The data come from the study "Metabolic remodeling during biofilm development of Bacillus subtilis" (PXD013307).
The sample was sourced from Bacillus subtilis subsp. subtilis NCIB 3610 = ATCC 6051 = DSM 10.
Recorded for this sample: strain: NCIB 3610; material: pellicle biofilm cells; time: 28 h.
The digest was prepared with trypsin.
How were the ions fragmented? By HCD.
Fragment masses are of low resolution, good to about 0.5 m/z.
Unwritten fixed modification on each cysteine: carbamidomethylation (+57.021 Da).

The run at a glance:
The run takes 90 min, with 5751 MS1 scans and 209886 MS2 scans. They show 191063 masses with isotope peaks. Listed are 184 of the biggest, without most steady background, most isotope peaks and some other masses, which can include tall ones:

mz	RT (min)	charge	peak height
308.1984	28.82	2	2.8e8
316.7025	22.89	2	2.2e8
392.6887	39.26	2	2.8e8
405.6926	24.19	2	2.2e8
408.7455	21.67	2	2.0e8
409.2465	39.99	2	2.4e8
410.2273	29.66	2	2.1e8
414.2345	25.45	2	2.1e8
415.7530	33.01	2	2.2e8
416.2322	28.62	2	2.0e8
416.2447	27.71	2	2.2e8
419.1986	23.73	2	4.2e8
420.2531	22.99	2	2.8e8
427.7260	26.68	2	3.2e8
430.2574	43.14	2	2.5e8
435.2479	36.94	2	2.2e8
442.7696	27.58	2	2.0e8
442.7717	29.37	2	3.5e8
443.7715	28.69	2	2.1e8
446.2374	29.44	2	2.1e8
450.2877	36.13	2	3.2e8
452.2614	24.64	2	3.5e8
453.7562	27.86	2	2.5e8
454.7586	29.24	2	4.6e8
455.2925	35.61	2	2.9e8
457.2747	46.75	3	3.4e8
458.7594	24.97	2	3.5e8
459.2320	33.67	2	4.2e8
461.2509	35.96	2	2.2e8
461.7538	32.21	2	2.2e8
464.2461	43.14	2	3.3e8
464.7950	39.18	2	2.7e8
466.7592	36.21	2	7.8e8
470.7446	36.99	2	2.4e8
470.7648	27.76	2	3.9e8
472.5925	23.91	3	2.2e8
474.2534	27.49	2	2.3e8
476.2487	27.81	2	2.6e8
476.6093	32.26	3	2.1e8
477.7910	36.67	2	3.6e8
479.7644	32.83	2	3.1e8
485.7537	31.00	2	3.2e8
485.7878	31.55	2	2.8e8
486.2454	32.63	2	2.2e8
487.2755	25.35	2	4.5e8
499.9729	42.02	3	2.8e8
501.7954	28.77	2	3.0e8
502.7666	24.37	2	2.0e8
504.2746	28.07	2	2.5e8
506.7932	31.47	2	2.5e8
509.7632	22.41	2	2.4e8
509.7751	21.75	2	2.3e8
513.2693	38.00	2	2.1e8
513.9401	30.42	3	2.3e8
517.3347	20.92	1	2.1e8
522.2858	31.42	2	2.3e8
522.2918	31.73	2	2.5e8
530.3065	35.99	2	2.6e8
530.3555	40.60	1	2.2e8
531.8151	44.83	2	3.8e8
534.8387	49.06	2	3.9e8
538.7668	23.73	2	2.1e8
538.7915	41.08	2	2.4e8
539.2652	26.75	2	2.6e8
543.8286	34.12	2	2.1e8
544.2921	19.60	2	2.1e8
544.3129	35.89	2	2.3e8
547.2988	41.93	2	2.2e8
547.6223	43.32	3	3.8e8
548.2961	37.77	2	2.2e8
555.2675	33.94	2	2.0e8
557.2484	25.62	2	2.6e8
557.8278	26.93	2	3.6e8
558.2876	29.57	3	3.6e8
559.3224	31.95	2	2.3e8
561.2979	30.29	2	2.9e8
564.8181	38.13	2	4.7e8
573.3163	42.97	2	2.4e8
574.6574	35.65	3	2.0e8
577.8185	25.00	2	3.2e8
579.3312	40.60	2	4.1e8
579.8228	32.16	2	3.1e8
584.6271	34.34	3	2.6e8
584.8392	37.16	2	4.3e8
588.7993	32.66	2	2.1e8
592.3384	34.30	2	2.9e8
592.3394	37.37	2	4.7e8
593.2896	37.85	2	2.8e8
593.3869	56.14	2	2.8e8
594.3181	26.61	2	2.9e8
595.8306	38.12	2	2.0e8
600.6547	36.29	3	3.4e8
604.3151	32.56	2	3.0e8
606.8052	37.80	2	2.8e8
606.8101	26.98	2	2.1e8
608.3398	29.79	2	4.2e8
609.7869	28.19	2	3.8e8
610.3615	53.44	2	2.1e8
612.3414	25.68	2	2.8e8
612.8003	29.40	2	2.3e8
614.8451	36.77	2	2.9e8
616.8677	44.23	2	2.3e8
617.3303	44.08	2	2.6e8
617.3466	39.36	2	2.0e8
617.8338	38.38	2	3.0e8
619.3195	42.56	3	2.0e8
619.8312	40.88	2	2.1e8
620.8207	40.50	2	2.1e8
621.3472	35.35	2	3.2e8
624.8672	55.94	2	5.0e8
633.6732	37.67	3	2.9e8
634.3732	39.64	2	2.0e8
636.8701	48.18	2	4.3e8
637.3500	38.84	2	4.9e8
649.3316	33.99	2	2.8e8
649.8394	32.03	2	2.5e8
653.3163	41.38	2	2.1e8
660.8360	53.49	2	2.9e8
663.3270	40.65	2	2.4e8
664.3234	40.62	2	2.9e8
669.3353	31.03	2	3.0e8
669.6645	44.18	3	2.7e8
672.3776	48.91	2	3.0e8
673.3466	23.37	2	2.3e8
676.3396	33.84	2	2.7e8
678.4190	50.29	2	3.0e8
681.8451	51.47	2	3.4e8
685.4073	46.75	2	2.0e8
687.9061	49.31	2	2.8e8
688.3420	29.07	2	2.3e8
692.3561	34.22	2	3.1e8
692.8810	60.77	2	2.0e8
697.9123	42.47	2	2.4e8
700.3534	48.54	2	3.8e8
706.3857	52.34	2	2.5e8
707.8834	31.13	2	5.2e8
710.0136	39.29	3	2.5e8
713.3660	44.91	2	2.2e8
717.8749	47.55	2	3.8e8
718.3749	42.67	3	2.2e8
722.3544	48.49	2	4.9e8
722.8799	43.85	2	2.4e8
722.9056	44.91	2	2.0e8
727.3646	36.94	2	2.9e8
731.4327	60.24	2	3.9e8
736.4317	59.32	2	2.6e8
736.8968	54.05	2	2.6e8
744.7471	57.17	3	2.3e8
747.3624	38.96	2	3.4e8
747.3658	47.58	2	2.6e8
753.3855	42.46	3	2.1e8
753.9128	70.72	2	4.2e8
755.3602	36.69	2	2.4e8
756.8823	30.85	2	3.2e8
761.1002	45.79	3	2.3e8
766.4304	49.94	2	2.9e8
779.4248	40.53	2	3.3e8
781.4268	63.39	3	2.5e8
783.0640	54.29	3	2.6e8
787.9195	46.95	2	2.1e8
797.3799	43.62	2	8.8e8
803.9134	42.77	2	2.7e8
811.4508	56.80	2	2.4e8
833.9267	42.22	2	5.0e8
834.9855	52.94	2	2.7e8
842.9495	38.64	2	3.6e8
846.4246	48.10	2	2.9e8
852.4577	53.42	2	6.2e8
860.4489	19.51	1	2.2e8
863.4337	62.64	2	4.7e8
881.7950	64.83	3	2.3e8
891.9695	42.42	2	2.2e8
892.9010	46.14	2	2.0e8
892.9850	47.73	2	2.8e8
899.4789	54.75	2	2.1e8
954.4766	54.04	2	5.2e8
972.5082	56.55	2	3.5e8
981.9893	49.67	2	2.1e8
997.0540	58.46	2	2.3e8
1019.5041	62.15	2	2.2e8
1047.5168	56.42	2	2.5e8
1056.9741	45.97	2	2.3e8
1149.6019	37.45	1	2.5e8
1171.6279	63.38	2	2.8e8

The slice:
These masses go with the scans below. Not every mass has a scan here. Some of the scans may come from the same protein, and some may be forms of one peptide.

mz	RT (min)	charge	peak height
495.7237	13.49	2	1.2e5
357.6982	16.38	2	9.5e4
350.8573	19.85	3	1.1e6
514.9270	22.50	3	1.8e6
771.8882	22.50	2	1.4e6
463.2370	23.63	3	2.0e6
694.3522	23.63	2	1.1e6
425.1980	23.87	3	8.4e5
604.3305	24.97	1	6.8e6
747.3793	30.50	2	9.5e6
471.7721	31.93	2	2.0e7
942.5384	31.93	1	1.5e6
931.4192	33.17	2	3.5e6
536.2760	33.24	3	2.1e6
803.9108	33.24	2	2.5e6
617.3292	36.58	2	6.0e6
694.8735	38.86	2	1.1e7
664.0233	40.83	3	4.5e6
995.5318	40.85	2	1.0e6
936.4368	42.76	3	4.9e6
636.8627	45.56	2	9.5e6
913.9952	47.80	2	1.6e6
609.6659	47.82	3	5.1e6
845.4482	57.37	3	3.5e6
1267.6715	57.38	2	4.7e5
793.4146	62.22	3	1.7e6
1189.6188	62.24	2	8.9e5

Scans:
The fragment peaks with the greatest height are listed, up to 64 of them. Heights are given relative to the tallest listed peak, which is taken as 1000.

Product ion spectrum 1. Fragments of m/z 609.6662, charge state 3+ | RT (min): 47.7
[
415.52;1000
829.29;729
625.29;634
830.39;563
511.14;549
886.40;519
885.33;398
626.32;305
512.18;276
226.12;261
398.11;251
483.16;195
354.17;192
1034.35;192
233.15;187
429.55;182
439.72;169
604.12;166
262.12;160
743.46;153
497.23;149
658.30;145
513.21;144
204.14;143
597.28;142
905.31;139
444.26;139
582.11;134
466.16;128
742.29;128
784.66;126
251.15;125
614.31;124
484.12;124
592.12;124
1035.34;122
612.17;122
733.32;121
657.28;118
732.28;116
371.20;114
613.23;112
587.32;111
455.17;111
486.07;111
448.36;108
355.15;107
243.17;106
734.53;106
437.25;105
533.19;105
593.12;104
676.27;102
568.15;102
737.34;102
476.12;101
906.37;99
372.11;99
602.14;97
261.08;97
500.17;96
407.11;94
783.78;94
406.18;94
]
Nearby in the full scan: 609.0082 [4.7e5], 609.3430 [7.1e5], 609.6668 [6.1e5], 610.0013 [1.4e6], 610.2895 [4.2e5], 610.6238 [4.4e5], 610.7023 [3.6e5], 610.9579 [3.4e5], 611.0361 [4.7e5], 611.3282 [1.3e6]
Fragment annotation:
* 476.12 = y4+
* 604.12 = y5+
* 732.28 = y6+
* 829.29 = y7+
* 415.52 = y7++
* 602.14 = y10++
* 658.30 = y11++
* 625.29 = b6+
* 612.17 = b11++
* 676.27 = b12++
* 262.12 = y2+ or b3+
* 783.78 = y13++ or b14++
* 885.33 = b8+ or y15++
* 626.32 = b6+ iso1
Best hit: GGFIHIPYIPQQTIDK
ID confidence: confident

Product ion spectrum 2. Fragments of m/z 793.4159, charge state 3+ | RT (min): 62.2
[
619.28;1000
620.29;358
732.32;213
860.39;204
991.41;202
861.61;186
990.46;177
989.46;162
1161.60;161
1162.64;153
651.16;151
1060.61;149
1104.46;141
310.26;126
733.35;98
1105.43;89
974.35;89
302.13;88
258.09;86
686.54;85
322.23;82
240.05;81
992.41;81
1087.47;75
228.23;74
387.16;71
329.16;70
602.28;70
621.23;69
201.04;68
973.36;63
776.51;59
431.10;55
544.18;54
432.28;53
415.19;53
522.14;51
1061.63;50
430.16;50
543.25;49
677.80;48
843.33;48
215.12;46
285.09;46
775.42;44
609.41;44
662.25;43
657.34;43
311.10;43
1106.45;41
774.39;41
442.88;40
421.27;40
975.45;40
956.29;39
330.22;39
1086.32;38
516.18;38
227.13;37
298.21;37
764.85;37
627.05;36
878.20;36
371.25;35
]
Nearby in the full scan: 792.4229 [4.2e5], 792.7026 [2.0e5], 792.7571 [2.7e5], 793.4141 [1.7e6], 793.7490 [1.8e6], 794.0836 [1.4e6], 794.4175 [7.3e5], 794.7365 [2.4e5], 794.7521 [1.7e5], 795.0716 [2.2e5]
Fragment annotation:
* 322.23 = y2+
* 421.27 = y3+
* 522.14 = y4+
* 619.28 = y5+
* 310.26 = y5++
* 732.32 = y6+
* 860.39 = y7+
* 989.46 = y8+
* 1060.61 = y9+
* 1161.60 = y10+
* 228.23 = b2+
* 285.09 = b3+
* 662.25 = b6+
* 991.41 = b9+
* 1104.46 = b10+
* 609.41 = b11++
* 602.28 = y5-NH3+
* 415.19 = b4-NH3+
* 543.25 = b5-H2O+
* 973.36 = b9-H2O+
* 686.54 = b13-H2O++
* 974.35 = b9-NH3+ or y17++
* 620.29 = y5+ iso1
* 733.35 = y6+ iso1
* 992.41 = b9+ iso1
* 1061.63 = y9+ iso1
* 1105.43 = b10+ iso1
Best hit: LNGFETEEAIITAEQIPTVFR
ID confidence: confident

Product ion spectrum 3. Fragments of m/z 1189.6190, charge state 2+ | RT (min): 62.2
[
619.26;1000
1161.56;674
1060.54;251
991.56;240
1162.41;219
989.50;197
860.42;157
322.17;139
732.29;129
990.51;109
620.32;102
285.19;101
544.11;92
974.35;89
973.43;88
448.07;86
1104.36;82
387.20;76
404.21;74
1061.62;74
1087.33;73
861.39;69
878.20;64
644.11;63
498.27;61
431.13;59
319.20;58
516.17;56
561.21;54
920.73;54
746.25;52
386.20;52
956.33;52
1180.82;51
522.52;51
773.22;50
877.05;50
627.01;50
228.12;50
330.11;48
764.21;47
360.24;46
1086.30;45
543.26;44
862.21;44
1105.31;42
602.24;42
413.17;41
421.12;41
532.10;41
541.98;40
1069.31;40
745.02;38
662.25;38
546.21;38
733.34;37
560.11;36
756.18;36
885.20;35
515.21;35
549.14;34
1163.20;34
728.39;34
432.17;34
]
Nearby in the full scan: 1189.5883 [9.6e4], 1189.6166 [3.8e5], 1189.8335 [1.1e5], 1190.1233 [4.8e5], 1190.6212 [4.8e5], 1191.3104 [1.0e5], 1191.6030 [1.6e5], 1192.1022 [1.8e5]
Same neutral mass as scan 2, at another charge and at about the same time. The peaks in common include that scan's y2+, y3+, y5+, y6+, y7+, y8+, y9+ and y10+.
Fragment annotation:
* 322.17 = y2+
* 421.12 = y3+
* 619.26 = y5+
* 732.29 = y6+
* 860.42 = y7+
* 989.50 = y8+
* 1060.54 = y9+
* 1161.56 = y10+
* 228.12 = b2+
* 285.19 = b3+
* 432.17 = b4+
* 561.21 = b5+
* 662.25 = b6+
* 991.56 = b9+
* 1104.36 = b10+
* 602.24 = y5-NH3+
* 543.26 = b5-H2O+
* 544.11 = b5-NH3+
* 773.22 = b7-H2O+
* 973.43 = b9-H2O+
* 974.35 = b9-NH3+
* 620.32 = y5+ iso1
* 733.34 = y6+ iso1
* 861.39 = y7+ iso1
* 990.51 = y8+ iso1
* 1061.62 = y9+ iso1
* 1105.31 = b10+ iso1
* 1162.41 = y10+ iso1
Best hit: LNGFETEEAIITAEQIPTVFR
ID confidence: confident

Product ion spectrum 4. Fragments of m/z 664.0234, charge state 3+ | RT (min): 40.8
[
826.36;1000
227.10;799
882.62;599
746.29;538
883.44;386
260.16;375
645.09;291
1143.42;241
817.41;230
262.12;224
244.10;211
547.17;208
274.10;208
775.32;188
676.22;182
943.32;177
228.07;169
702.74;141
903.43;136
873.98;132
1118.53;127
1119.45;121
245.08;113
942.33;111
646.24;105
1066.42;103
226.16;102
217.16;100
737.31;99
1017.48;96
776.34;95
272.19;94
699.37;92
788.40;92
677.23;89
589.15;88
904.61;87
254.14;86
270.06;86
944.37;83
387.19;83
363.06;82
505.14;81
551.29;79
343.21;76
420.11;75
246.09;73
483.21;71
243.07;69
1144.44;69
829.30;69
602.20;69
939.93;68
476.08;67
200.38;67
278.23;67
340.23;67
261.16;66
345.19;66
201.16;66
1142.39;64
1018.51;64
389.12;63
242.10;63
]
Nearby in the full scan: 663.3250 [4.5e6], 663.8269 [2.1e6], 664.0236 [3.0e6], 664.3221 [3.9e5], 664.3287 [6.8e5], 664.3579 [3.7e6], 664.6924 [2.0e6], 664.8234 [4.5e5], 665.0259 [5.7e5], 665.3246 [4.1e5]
Fragment annotation:
* 260.16 = y2+
* 389.12 = y3+
* 547.17 = y5+
* 274.10 = y5++
* 676.22 = y6+
* 775.32 = y7+
* 903.43 = y8+
* 1017.48 = y9+
* 1118.53 = y10+
* 645.09 = y12++
* 702.74 = y13++
* 746.29 = y14++
* 826.36 = y15++
* 882.62 = y16++
* 227.10 = b2+
* 340.23 = b3+
* 242.10 = y2-H2O+
* 243.07 = y2-NH3+
* 677.23 = y6+ iso1
* 776.34 = y7+ iso1
* 904.61 = y8+ iso1
* 1018.51 = y9+ iso1
Best hit: LLLCSDGLTNKVEGTELK
ID confidence: confident

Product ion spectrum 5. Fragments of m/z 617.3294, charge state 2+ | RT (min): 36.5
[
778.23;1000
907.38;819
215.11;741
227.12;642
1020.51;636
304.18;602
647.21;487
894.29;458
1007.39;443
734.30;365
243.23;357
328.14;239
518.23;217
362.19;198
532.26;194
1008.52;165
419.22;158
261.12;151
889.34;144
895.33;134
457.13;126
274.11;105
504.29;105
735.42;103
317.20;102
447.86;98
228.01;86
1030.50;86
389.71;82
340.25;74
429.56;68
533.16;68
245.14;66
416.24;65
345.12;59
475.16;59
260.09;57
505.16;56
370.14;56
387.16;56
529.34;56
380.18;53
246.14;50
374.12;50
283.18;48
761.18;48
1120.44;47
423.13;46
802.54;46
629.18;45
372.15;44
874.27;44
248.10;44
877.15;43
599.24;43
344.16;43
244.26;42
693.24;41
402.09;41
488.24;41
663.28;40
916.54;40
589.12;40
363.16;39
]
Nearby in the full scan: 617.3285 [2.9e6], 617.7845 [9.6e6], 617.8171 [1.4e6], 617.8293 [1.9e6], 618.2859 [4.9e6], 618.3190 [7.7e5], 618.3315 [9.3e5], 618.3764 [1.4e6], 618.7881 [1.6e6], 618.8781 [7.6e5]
Compared with scan 4, the neutral mass is about 756.40 Da lighter. The peaks in common include scan 4's b2+ and b3+. Shifted by that mass, divided by the ion's charge: scan 4's y9+ to 261.12 (y2+ here), y10+ to 362.19 (y3+ here), y15++ to 447.86 (y8++ here), y16++ to 504.29 (y9++ here).
Fragment annotation:
* 261.12 = y2+
* 362.19 = y3+
* 475.16 = y4+
* 532.26 = y5+
* 647.21 = y6+
* 734.30 = y7+
* 894.29 = y8+
* 447.86 = y8++
* 1007.39 = y9+
* 504.29 = y9++
* 1120.44 = y10+
* 227.12 = b2+
* 340.25 = b3+
* 344.16 = y3-H2O+
* 345.12 = y3-NH3+
* 457.13 = y4-H2O+
* 629.18 = y6-H2O+
* 363.16 = y3+ iso1
* 533.16 = y5+ iso1
* 735.42 = y7+ iso1
* 895.33 = y8+ iso1
* 1008.52 = y9+ iso1
Best hit: LLLCSDGLTNK
ID confidence: confident

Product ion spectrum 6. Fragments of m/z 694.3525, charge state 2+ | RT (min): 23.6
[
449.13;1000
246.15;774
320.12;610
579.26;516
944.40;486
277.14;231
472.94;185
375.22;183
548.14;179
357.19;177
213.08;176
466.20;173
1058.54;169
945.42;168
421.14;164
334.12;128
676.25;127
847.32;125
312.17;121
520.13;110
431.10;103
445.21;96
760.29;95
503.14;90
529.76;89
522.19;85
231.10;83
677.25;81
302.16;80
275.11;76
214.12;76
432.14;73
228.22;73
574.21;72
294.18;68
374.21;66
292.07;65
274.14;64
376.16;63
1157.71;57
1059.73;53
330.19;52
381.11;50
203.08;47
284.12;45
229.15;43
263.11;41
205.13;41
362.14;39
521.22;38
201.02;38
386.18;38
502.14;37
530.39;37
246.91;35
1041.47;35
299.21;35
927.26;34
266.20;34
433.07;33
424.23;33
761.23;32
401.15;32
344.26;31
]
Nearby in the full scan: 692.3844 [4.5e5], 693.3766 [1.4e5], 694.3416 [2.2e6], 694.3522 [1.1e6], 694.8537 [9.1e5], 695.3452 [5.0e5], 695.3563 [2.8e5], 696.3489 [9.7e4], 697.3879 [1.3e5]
Fragment annotation:
* 374.21 = y3+
* 445.21 = y4+
* 574.21 = y5+
* 760.29 = y6+
* 847.32 = y7+
* 424.23 = y7++
* 944.40 = y8+
* 472.94 = y8++
* 1058.54 = y9+
* 529.76 = y9++
* 579.26 = y10++
* 231.10 = b2+
* 330.19 = b3+
* 357.19 = y3-NH3+
* 1041.47 = y9-NH3+
* 213.08 = b2-H2O+
* 312.17 = b3-H2O+
* 203.08 = a2+
* 302.16 = a3+
* 761.23 = y6+ iso1
* 945.42 = y8+ iso1
* 1059.73 = y9+ iso1
Best hit: ETVNPSWEAAKR
ID confidence: confident

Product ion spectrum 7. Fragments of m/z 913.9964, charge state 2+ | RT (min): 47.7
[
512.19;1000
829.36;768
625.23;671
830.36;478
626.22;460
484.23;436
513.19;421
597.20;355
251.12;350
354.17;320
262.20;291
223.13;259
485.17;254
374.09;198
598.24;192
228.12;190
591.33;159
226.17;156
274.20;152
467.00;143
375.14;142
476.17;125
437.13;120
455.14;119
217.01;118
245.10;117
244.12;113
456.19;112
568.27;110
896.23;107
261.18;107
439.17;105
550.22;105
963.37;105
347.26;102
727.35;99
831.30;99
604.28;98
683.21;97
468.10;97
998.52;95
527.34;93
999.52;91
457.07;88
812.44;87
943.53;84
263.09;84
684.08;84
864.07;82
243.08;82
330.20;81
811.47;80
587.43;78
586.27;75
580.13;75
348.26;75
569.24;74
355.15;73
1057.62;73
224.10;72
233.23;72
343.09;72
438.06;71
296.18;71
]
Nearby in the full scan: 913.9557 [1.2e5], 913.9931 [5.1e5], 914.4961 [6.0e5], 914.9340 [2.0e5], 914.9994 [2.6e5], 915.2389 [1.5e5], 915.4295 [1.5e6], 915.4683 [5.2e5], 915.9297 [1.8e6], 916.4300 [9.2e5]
Same neutral mass as scan 1, in a different charge state and at about the same time. Shared peaks include that scan's b6+, y4+, y5+ and y7+.
Fragment annotation:
* 476.17 = y4+
* 604.28 = y5+
* 829.36 = y7+
* 512.19 = b5+
* 625.23 = b6+
* 998.52 = b9+
* 586.27 = y5-H2O+
* 484.23 = a5+
* 244.12 = b3-H2O+ or y2-H2O+
* 262.20 = y2+ or b3+
* 375.14 = b4+ or y3+
* 513.19 = b5+ iso1
* 830.36 = y7+ iso1
Best hit: GGFIHIPYIPQQTIDK
ID confidence: confident

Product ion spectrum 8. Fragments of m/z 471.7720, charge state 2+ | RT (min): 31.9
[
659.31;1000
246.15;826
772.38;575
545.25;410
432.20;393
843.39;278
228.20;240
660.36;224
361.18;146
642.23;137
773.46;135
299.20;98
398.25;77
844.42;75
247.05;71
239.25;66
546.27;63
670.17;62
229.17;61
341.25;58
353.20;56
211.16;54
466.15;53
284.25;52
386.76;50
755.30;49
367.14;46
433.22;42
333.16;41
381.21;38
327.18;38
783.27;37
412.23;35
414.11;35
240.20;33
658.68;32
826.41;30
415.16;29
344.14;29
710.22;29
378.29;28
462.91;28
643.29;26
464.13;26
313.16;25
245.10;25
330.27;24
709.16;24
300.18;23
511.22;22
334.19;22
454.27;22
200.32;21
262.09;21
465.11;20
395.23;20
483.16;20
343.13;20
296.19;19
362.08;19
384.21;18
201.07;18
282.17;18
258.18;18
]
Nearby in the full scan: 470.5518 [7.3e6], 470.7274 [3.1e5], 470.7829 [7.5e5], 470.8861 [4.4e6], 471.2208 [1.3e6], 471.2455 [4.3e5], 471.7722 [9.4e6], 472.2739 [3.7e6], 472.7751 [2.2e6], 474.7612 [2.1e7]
Fragment annotation:
* 246.15 = y2+
* 361.18 = y3+
* 432.20 = y4+
* 545.25 = y5+
* 659.31 = y6+
* 772.38 = y7+
* 843.39 = y8+
* 284.25 = b3+
* 398.25 = b4+
* 511.22 = b5+
* 228.20 = y2-H2O+
* 343.13 = y3-H2O+
* 344.14 = y3-NH3+
* 642.23 = y6-NH3+
* 826.41 = y8-NH3+
* 381.21 = b4-NH3+
* 362.08 = y3+ iso1
* 433.22 = y4+ iso1
* 546.27 = y5+ iso1
* 643.29 = y6-NH3+ iso1
* 660.36 = y6+ iso1
* 773.46 = y7+ iso1
* 844.42 = y8+ iso1
Best hit: VAINLADAR
ID confidence: confident

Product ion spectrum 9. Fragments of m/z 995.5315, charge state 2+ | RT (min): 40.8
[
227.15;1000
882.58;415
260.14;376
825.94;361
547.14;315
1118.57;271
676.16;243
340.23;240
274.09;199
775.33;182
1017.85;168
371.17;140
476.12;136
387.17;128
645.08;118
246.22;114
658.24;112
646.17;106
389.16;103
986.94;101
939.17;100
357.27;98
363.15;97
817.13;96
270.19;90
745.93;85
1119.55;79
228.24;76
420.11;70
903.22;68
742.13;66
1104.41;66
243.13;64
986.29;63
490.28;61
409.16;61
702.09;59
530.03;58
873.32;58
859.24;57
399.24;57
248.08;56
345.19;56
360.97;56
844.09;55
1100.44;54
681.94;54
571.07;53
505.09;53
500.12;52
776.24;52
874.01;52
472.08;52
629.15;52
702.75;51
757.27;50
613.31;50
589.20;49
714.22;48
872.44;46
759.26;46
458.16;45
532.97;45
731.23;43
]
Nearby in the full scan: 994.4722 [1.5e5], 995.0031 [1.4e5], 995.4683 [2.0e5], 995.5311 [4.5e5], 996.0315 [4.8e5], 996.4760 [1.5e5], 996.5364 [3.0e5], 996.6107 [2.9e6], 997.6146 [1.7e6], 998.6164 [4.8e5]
Same neutral mass as scan 4, at another charge and at about the same time. Recurring here: scan 4's y5+, y6+, y7+, y10+, y12++, y14++, y15++ and y16++.
Fragment annotation:
* 260.14 = y2+
* 389.16 = y3+
* 490.28 = y4+
* 547.14 = y5+
* 676.16 = y6+
* 775.33 = y7+
* 1118.57 = y10+
* 645.08 = y12++
* 745.93 = y14++
* 825.94 = y15++
* 882.58 = y16++
* 939.17 = y17++
* 227.15 = b2+
* 340.23 = b3+
* 759.26 = b7+
* 872.44 = b8+
* 243.13 = y2-NH3+
* 371.17 = y3-H2O+
* 658.24 = y6-H2O+
* 757.27 = y7-H2O+
* 1100.44 = y10-H2O+
* 731.23 = a7+
* 776.24 = y7+ iso1
* 1119.55 = y10+ iso1
Best hit: LLLCSDGLTNKVEGTELK
ID confidence: confident

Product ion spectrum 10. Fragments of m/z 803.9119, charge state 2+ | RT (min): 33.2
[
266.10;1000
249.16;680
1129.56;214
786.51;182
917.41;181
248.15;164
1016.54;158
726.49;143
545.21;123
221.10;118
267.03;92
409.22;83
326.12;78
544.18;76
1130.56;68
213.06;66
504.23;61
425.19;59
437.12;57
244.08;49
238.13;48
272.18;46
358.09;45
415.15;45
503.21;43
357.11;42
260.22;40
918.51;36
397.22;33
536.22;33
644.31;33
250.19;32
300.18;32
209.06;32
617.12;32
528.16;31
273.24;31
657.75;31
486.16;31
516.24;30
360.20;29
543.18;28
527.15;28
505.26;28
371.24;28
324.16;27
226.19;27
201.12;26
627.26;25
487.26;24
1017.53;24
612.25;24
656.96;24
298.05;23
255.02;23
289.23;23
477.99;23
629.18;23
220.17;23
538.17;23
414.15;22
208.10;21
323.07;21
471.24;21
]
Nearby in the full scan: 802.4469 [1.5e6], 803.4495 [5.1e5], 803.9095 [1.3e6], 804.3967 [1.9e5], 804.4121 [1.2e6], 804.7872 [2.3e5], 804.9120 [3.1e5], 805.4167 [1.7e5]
Fragment annotation:
* 289.23 = y3+
* 360.20 = y4+
* 545.21 = y6+
* 644.31 = y7+
* 917.41 = y9+
* 1016.54 = y10+
* 1129.56 = y11+
* 266.10 = b2+
* 272.18 = y3-NH3+
* 471.24 = y5-NH3+
* 528.16 = y6-NH3+
* 627.26 = y7-NH3+
* 726.49 = y14-H2O++
* 248.15 = b2-H2O+
* 249.16 = b2-NH3+
* 786.51 = b7-NH3+
* 238.13 = a2+
* 918.51 = y9+ iso1
* 1017.53 = y10+ iso1
* 1130.56 = y11+ iso1
Best hit: HQPDIVICVGQAGGR
ID confidence: confident

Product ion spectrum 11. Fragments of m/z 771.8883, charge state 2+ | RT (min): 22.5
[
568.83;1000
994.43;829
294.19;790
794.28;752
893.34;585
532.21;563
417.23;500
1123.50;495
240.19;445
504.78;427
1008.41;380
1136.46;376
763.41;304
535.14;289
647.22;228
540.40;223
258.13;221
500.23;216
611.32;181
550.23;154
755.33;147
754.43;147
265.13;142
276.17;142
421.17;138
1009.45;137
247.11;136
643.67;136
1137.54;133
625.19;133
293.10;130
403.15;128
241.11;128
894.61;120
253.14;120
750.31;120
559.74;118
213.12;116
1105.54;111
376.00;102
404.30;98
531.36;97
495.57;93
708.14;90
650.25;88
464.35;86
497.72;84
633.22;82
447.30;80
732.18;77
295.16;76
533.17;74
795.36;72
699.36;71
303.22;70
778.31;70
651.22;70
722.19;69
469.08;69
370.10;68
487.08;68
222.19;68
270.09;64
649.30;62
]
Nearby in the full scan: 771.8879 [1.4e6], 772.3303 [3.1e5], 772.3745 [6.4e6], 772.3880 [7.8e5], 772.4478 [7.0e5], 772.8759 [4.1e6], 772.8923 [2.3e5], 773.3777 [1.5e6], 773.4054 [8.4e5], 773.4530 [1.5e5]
Fragment annotation:
* 294.19 = y2+
* 464.35 = y4+
* 650.25 = y6+
* 1008.41 = y9+
* 270.09 = b2+
* 649.30 = b5+
* 778.31 = b6+
* 893.34 = b7+
* 540.40 = b9++
* 1136.46 = b10+
* 568.83 = b10++
* 276.17 = y2-H2O+
* 253.14 = b2-NH3+
* 370.10 = a3+
* 750.31 = a6+
* 504.78 = y9++ or b8++
* 535.14 = y5+ or b4+
* 1009.45 = y9+ iso1
* 1137.54 = b10+ iso1
Best hit: IRQHNEDDAGIFK
ID confidence: confident

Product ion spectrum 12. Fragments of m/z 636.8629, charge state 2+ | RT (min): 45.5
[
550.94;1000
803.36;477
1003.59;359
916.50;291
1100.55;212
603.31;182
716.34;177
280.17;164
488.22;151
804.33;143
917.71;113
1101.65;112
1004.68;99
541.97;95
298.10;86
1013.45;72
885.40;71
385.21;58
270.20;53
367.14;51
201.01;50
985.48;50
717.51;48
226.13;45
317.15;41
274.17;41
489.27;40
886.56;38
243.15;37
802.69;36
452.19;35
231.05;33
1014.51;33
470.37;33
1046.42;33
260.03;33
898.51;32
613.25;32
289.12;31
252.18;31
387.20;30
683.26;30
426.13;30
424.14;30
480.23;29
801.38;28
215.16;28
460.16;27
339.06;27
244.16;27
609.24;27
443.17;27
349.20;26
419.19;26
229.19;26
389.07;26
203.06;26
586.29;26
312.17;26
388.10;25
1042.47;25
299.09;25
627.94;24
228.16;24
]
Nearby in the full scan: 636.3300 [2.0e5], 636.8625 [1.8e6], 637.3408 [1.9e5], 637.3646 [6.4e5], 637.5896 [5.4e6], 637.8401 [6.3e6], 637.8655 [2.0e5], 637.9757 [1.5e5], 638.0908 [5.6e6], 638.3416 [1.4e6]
Fragment annotation:
* 274.17 = y2+
* 387.20 = y3+
* 488.22 = y4+
* 603.31 = y5+
* 716.34 = y6+
* 803.36 = y7+
* 916.50 = y8+
* 1003.59 = y9+
* 1100.55 = y10+
* 550.94 = y10++
* 270.20 = b3+
* 898.51 = y8-H2O+
* 985.48 = y9-H2O+
* 541.97 = y10-H2O++
* 252.18 = b3-H2O+
* 339.06 = b4-H2O+
* 452.19 = b5-H2O+
* 489.27 = y4+ iso1
* 717.51 = y6+ iso1
* 804.33 = y7+ iso1
* 1004.68 = y9+ iso1
* 1101.65 = y10+ iso1
Best hit: TAPSLSLDTIVR
ID confidence: confident

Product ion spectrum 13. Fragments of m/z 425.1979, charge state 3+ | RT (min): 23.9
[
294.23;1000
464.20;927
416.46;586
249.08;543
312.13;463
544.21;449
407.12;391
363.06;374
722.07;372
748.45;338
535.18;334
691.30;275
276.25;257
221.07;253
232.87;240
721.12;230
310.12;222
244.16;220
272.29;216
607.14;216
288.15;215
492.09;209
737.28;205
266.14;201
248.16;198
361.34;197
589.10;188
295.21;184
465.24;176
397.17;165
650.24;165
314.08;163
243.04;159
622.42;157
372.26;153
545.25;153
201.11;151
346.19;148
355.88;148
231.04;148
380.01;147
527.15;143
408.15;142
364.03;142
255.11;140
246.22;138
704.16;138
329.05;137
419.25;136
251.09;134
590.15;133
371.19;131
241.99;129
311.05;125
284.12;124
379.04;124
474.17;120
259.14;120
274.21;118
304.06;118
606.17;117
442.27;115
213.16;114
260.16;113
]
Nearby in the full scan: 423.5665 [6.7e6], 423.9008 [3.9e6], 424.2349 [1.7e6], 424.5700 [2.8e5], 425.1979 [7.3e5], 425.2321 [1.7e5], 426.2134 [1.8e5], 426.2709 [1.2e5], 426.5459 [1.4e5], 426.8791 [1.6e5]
Against scan 11, the neutral mass is about 269.19 Da lighter. Recurring here: scan 11's y2+, y4+ and y6+. Shifted by that mass: scan 11's b5+ to 380.01 (b3+ here).
Fragment annotation:
* 294.23 = y2+
* 407.12 = y3+
* 464.20 = y4+
* 535.18 = y5+
* 650.24 = y6+
* 266.14 = b2+
* 380.01 = b3+
* 363.06 = b3-NH3+
* 408.15 = y3+ iso1
* 465.24 = y4+ iso1
Best hit: QHNEDDAGIFK
ID confidence: confident

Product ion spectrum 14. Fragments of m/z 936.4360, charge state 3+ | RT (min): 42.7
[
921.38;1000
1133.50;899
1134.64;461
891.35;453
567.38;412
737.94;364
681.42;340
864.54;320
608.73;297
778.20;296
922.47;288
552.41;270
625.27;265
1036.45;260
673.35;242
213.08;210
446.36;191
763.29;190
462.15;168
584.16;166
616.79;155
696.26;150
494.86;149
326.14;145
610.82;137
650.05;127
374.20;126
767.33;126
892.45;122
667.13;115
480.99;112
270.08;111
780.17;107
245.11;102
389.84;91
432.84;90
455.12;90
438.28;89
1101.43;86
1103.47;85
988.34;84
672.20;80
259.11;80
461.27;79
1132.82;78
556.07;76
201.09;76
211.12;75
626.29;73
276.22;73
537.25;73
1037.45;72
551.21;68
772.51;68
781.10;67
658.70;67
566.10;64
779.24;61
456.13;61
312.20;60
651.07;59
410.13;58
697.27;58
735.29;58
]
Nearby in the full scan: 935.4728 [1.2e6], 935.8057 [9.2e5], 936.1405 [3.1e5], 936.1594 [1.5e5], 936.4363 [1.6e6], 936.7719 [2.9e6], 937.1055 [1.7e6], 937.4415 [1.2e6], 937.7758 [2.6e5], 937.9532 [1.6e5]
Fragment annotation:
* 276.22 = y2+
* 462.15 = y3+
* 625.27 = y4+
* 696.26 = y5+
* 767.33 = y6+
* 864.54 = y7+
* 432.84 = y7++
* 921.38 = y8+
* 461.27 = y8++
* 1036.45 = y9+
* 1133.50 = y10+
* 567.38 = y10++
* 610.82 = y11++
* 211.12 = b2+
* 326.14 = b3+
* 763.29 = b7+
* 891.35 = b8+
* 446.36 = b8++
* 988.34 = b9+
* 494.86 = b9++
* 1101.43 = b10+
* 608.73 = b11++
* 673.35 = b12++
* 737.94 = b13++
* 259.11 = y2-NH3+
* 735.29 = a7+
* 697.27 = y5+ iso1
* 892.45 = b8+ iso1
* 922.47 = y8+ iso1
* 1037.45 = y9+ iso1
* 1134.64 = y10+ iso1
Best hit: IPDNEGHQPIDEEISPDGPAAYWTR
ID confidence: confident

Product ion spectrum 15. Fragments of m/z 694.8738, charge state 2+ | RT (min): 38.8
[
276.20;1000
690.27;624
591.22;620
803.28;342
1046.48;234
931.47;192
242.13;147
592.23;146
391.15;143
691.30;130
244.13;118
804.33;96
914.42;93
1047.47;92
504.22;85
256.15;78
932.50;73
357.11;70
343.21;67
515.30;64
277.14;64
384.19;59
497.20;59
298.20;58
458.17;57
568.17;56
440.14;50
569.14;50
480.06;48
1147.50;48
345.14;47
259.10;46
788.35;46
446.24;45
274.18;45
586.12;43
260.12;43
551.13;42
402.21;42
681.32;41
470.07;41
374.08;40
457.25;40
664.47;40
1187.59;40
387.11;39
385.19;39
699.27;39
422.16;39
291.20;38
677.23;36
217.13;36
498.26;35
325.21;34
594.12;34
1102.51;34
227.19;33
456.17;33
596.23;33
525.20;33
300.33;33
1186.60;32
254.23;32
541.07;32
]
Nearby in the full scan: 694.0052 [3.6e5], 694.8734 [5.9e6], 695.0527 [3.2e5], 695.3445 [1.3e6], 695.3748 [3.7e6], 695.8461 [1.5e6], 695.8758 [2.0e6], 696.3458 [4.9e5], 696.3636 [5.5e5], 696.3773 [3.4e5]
Fragment annotation:
* 276.20 = y2+
* 391.15 = y3+
* 504.22 = y4+
* 591.22 = y5+
* 690.27 = y6+
* 803.28 = y7+
* 402.21 = y7++
* 931.47 = y8+
* 1046.48 = y9+
* 1147.50 = y10+
* 242.13 = b3+
* 343.21 = b4+
* 458.17 = b5+
* 699.27 = b7+
* 259.10 = y2-NH3+
* 374.08 = y3-NH3+
* 914.42 = y8-NH3+
* 1187.59 = y11-NH3+
* 325.21 = b4-H2O+
* 440.14 = b5-H2O+
* 568.17 = b6-H2O+
* 681.32 = b7-H2O+
* 592.23 = y5+ iso1
* 691.30 = y6+ iso1
* 804.33 = y7+ iso1
* 932.50 = y8+ iso1
* 1047.47 = y9+ iso1
Best hit: ALGTDQLVSIDTR
ID confidence: confident

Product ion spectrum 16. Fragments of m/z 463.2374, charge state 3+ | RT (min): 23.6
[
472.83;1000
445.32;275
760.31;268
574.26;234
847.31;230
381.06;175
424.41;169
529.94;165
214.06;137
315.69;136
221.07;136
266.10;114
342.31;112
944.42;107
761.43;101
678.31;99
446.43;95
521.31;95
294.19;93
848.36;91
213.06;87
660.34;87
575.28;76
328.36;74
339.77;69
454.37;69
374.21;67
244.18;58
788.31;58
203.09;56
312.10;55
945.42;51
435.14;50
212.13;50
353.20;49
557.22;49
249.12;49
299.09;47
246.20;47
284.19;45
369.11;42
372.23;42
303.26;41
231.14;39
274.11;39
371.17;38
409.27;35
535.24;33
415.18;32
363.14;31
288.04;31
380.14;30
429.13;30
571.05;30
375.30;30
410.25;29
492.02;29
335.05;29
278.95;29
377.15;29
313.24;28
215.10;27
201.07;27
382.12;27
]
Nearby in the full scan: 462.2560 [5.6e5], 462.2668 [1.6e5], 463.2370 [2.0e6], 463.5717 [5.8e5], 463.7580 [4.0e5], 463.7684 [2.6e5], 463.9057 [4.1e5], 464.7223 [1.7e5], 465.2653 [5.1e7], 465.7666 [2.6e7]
The same neutral mass as scan 6, at another charge and at about the same time. Recurring here: scan 6's y4+, y5+, y6+, y7+, y7++, y8+, y8++ and y9++.
Fragment annotation:
* 303.26 = y2+
* 374.21 = y3+
* 445.32 = y4+
* 574.26 = y5+
* 760.31 = y6+
* 847.31 = y7+
* 424.41 = y7++
* 944.42 = y8+
* 472.83 = y8++
* 315.69 = y8+++
* 529.94 = y9++
* 231.14 = b2+
* 557.22 = y5-NH3+
* 213.06 = b2-H2O+
* 312.10 = b3-H2O+
* 203.09 = a2+
* 446.43 = y4+ iso1
* 575.28 = y5+ iso1
* 761.43 = y6+ iso1
* 848.36 = y7+ iso1
* 945.42 = y8+ iso1
Best hit: ETVNPSWEAAKR
ID confidence: confident

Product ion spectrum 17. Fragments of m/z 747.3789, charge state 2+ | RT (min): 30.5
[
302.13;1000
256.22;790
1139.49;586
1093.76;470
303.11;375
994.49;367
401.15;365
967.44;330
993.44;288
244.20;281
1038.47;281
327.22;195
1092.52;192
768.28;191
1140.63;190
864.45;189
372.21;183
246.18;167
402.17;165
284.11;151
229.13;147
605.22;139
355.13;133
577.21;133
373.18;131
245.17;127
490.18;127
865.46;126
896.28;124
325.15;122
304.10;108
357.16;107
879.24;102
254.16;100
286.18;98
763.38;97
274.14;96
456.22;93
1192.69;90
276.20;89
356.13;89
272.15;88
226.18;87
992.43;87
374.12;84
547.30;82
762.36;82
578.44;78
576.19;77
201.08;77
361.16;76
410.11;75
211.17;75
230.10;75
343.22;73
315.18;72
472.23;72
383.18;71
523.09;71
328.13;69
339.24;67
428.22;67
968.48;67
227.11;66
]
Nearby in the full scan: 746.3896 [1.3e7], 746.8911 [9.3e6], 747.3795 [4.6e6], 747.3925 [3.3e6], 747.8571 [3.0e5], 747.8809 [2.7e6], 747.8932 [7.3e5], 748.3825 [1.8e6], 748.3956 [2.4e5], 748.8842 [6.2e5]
Fragment annotation:
* 246.18 = y2+
* 361.16 = y3+
* 490.18 = y4+
* 605.22 = y5+
* 768.28 = y6+
* 896.28 = y7+
* 967.44 = y8+
* 1038.47 = y9+
* 1139.49 = y10+
* 256.22 = b3+
* 355.13 = b4+
* 456.22 = b5+
* 229.13 = y2-NH3+
* 343.22 = y3-H2O+
* 472.23 = y4-H2O+
* 327.22 = a4+
* 428.22 = a5+
* 968.48 = y8+ iso1
* 1140.63 = y10+ iso1
Best hit: IAAVTAAQYDEDVK
ID confidence: confident

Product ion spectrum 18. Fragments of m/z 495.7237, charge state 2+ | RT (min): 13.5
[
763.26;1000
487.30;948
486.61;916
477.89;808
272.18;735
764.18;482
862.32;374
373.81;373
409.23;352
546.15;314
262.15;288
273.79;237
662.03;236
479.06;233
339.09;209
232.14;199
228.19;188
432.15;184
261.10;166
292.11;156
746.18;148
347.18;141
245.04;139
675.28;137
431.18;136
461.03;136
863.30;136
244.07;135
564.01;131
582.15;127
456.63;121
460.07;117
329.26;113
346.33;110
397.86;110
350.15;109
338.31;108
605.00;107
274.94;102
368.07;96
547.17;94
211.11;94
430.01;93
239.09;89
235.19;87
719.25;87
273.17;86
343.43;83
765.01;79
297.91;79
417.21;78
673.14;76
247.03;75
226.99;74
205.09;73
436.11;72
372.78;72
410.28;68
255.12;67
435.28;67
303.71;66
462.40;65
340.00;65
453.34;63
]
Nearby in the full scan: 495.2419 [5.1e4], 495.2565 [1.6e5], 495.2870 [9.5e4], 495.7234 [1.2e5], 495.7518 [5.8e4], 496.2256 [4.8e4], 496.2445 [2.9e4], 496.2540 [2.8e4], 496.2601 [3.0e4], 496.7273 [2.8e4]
Fragment annotation:
* 272.18 = y2+
* 409.23 = y3+
* 546.15 = y4+
* 273.79 = y4++
* 675.28 = y5+
* 338.31 = y5++
* 373.81 = y6++
* 431.18 = y7++
* 245.04 = b2+
* 582.15 = b5+
* 719.25 = b6+
* 255.12 = y2-NH3+
* 226.99 = b2-H2O+
* 297.91 = b3-H2O+
* 417.21 = a4+
* 486.61 = parent-H2O++
* 410.28 = y3+ iso1
* 547.17 = y4+ iso1
Best hit: EDAEHHPR
ID confidence: confident

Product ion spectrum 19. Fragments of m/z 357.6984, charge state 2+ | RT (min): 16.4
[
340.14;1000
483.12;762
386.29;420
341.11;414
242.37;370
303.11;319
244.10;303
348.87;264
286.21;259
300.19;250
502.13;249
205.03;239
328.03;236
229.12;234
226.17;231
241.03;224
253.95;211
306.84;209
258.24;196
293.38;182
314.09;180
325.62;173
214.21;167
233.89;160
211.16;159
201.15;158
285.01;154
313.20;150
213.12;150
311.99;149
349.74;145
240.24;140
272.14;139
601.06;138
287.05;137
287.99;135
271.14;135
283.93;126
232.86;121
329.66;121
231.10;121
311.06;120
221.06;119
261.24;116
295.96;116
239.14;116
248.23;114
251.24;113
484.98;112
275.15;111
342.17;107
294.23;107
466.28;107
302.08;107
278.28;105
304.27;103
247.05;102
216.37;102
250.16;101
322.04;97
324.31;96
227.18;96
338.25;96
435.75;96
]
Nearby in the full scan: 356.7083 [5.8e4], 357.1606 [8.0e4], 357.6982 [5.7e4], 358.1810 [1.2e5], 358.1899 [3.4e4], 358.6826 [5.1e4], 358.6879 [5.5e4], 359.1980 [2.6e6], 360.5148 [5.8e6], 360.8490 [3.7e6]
Fragment annotation: none made
Best hit: none found

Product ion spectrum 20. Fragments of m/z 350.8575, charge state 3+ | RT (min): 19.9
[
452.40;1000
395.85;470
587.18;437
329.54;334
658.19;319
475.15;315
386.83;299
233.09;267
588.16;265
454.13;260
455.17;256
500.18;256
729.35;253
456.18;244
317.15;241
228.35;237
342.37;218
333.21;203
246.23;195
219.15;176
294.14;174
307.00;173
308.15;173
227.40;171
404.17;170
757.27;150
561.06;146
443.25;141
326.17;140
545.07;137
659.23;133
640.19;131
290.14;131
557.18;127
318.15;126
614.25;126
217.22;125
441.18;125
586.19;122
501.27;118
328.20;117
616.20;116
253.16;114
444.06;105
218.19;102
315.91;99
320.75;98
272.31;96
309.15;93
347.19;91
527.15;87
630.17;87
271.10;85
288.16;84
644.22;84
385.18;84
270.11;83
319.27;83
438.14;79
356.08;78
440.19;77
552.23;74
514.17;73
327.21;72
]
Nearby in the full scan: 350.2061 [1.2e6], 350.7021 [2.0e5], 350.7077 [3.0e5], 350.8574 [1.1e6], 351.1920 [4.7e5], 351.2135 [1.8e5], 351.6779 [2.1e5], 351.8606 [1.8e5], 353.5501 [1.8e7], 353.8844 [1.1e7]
Fragment annotation: none made
Best hit: unknown

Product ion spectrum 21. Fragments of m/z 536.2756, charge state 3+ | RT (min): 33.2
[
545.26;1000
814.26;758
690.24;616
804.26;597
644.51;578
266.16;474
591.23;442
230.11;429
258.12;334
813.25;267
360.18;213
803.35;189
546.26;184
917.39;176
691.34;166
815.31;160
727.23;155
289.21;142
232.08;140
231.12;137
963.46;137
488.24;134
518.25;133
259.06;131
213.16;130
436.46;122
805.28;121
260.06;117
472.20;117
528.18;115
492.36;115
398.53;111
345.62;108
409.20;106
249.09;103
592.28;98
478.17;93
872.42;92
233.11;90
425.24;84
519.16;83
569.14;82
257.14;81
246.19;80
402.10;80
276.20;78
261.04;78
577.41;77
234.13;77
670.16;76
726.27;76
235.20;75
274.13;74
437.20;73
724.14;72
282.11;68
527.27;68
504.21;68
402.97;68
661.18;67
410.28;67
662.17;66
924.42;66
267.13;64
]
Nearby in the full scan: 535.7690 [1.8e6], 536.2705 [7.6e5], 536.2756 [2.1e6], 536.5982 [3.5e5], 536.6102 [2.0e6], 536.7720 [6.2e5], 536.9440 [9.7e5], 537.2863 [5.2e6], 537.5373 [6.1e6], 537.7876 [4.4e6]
Same neutral mass as scan 10, at another charge and at about the same time. Recurring here: that scan's b2+, y3+, y4+, y6+, y7+ and y9+.
Fragment annotation:
* 232.08 = y2+
* 289.21 = y3+
* 360.18 = y4+
* 488.24 = y5+
* 545.26 = y6+
* 644.51 = y7+
* 804.26 = y8+
* 917.39 = y9+
* 266.16 = b2+
* 478.17 = b4+
* 591.23 = b5+
* 690.24 = b6+
* 345.62 = b6++
* 803.35 = b7+
* 402.10 = b7++
* 963.46 = b8+
* 527.27 = y6-H2O+
* 528.18 = y6-NH3+
* 249.09 = b2-NH3+
* 546.26 = y6+ iso1
* 592.28 = b5+ iso1
* 691.34 = b6+ iso1
* 805.28 = y8+ iso1
Best hit: HQPDIVICVGQAGGR
ID confidence: confident

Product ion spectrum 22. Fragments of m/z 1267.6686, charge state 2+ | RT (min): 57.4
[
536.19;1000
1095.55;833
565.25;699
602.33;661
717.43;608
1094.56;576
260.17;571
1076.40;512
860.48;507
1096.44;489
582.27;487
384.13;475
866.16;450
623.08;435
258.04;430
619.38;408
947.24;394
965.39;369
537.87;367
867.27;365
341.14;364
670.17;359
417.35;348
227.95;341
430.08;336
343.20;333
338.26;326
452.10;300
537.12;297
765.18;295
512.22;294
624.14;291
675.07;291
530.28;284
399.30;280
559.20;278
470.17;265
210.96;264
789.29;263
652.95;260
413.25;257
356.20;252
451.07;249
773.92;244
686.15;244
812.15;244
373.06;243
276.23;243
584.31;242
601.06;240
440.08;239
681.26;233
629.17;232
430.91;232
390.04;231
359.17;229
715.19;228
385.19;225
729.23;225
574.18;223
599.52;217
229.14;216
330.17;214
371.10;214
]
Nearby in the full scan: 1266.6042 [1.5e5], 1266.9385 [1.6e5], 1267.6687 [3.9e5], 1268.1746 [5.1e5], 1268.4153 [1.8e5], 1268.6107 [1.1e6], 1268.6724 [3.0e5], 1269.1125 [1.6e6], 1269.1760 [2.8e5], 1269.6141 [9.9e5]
Relative to scan 2, the neutral mass is about 156.10 Da heavier. The peaks in common include that scan's y5+ and y7+. Moved by the same mass: that scan's b2+ to 384.13 (b3+ here).
Fragment annotation:
* 619.38 = y5+
* 860.48 = y7+
* 384.13 = b3+
* 717.43 = b6+
* 947.24 = b8+
* 1076.40 = b9+
* 356.20 = a3+
* 413.25 = a4+
Best hit: RLNGFETEEAIITAEQIPTVFR
ID confidence: fairly confident

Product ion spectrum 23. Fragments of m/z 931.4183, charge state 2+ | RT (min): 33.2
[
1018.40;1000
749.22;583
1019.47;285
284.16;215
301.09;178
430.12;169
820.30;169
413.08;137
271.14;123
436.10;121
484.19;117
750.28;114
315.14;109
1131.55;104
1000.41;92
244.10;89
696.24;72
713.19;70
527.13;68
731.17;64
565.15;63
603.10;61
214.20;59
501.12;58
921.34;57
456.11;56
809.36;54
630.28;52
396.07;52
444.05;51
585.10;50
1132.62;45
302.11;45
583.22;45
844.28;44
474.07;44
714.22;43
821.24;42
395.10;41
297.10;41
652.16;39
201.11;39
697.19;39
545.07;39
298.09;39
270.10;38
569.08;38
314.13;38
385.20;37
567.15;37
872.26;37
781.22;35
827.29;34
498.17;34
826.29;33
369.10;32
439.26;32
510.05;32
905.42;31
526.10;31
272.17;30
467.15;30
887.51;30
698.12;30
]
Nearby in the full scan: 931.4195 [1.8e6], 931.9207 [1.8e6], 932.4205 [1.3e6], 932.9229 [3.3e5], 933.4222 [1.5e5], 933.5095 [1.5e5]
Fragment annotation:
* 436.10 = y3+
* 565.15 = y4+
* 652.16 = y5+
* 749.22 = y6+
* 820.30 = y7+
* 921.34 = y8+
* 1018.40 = y9+
* 1131.55 = y10+
* 301.09 = b2+
* 430.12 = b3+
* 501.12 = b4+
* 630.28 = b5+
* 844.28 = b7+
* 1000.41 = y9-H2O+
* 284.16 = b2-NH3+
* 413.08 = b3-NH3+
* 484.19 = b4-NH3+
* 713.19 = b6-H2O+
* 826.29 = b7-H2O+
* 827.29 = b7-NH3+
* 750.28 = y6+ iso1
* 821.24 = y7+ iso1
* 1019.47 = y9+ iso1
* 1132.62 = y10+ iso1
Best hit: WNEAETIPTAPSECEK
ID confidence: confident

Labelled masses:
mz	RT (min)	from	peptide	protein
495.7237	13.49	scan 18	EDAEHHPR	prpC
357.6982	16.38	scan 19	unlabelled	-
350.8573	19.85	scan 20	unlabelled	-
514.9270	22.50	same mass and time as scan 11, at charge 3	IRQHNEDDAGIFK	prpC
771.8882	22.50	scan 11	IRQHNEDDAGIFK	prpC
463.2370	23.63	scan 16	ETVNPSWEAAKR	pcp
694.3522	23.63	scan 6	ETVNPSWEAAKR	pcp
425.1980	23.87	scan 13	QHNEDDAGIFK	prpC
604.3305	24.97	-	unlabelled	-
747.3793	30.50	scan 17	IAAVTAAQYDEDVK	pcp
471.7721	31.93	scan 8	VAINLADAR	pcp
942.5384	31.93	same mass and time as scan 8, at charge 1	VAINLADAR	pcp
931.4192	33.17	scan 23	WNEAETIPTAPSECEK	prpC
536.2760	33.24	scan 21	HQPDIVICVGQAGGR	pcp
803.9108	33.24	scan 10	HQPDIVICVGQAGGR	pcp
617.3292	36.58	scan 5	LLLCSDGLTNK	prpC
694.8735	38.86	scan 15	ALGTDQLVSIDTR	prpC
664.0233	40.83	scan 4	LLLCSDGLTNKVEGTELK	prpC
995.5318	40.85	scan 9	LLLCSDGLTNKVEGTELK	prpC
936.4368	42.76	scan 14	IPDNEGHQPIDEEISPDGPAAYWTR	pcp
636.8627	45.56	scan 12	TAPSLSLDTIVR	pcp
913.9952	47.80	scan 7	GGFIHIPYIPQQTIDK	pcp
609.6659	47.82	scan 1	GGFIHIPYIPQQTIDK	pcp
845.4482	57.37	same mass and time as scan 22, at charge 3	RLNGFETEEAIITAEQIPTVFR	pcp
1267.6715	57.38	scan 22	RLNGFETEEAIITAEQIPTVFR	pcp
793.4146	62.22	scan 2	LNGFETEEAIITAEQIPTVFR	pcp
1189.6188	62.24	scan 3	LNGFETEEAIITAEQIPTVFR	pcp

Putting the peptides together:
- Scans 1, 2, 3, 6, 7, 8, 10, 12, 14, 16, 17, 21 and 22: 9 peptides of Pyrrolidone-carboxylate peptidase (pcp, P28618). These scans cover residues 16-48, 61-75, 83-116, 164-191 and 195-208 of its 215 residues.
- Scans 4, 5, 9, 11, 13, 15, 18 and 23: 7 peptides of Protein phosphatase PrpC (prpC, O34779). These scans cover residues 12-24, 59-74, 154-161, 168-180 and 190-207 of its 254 residues.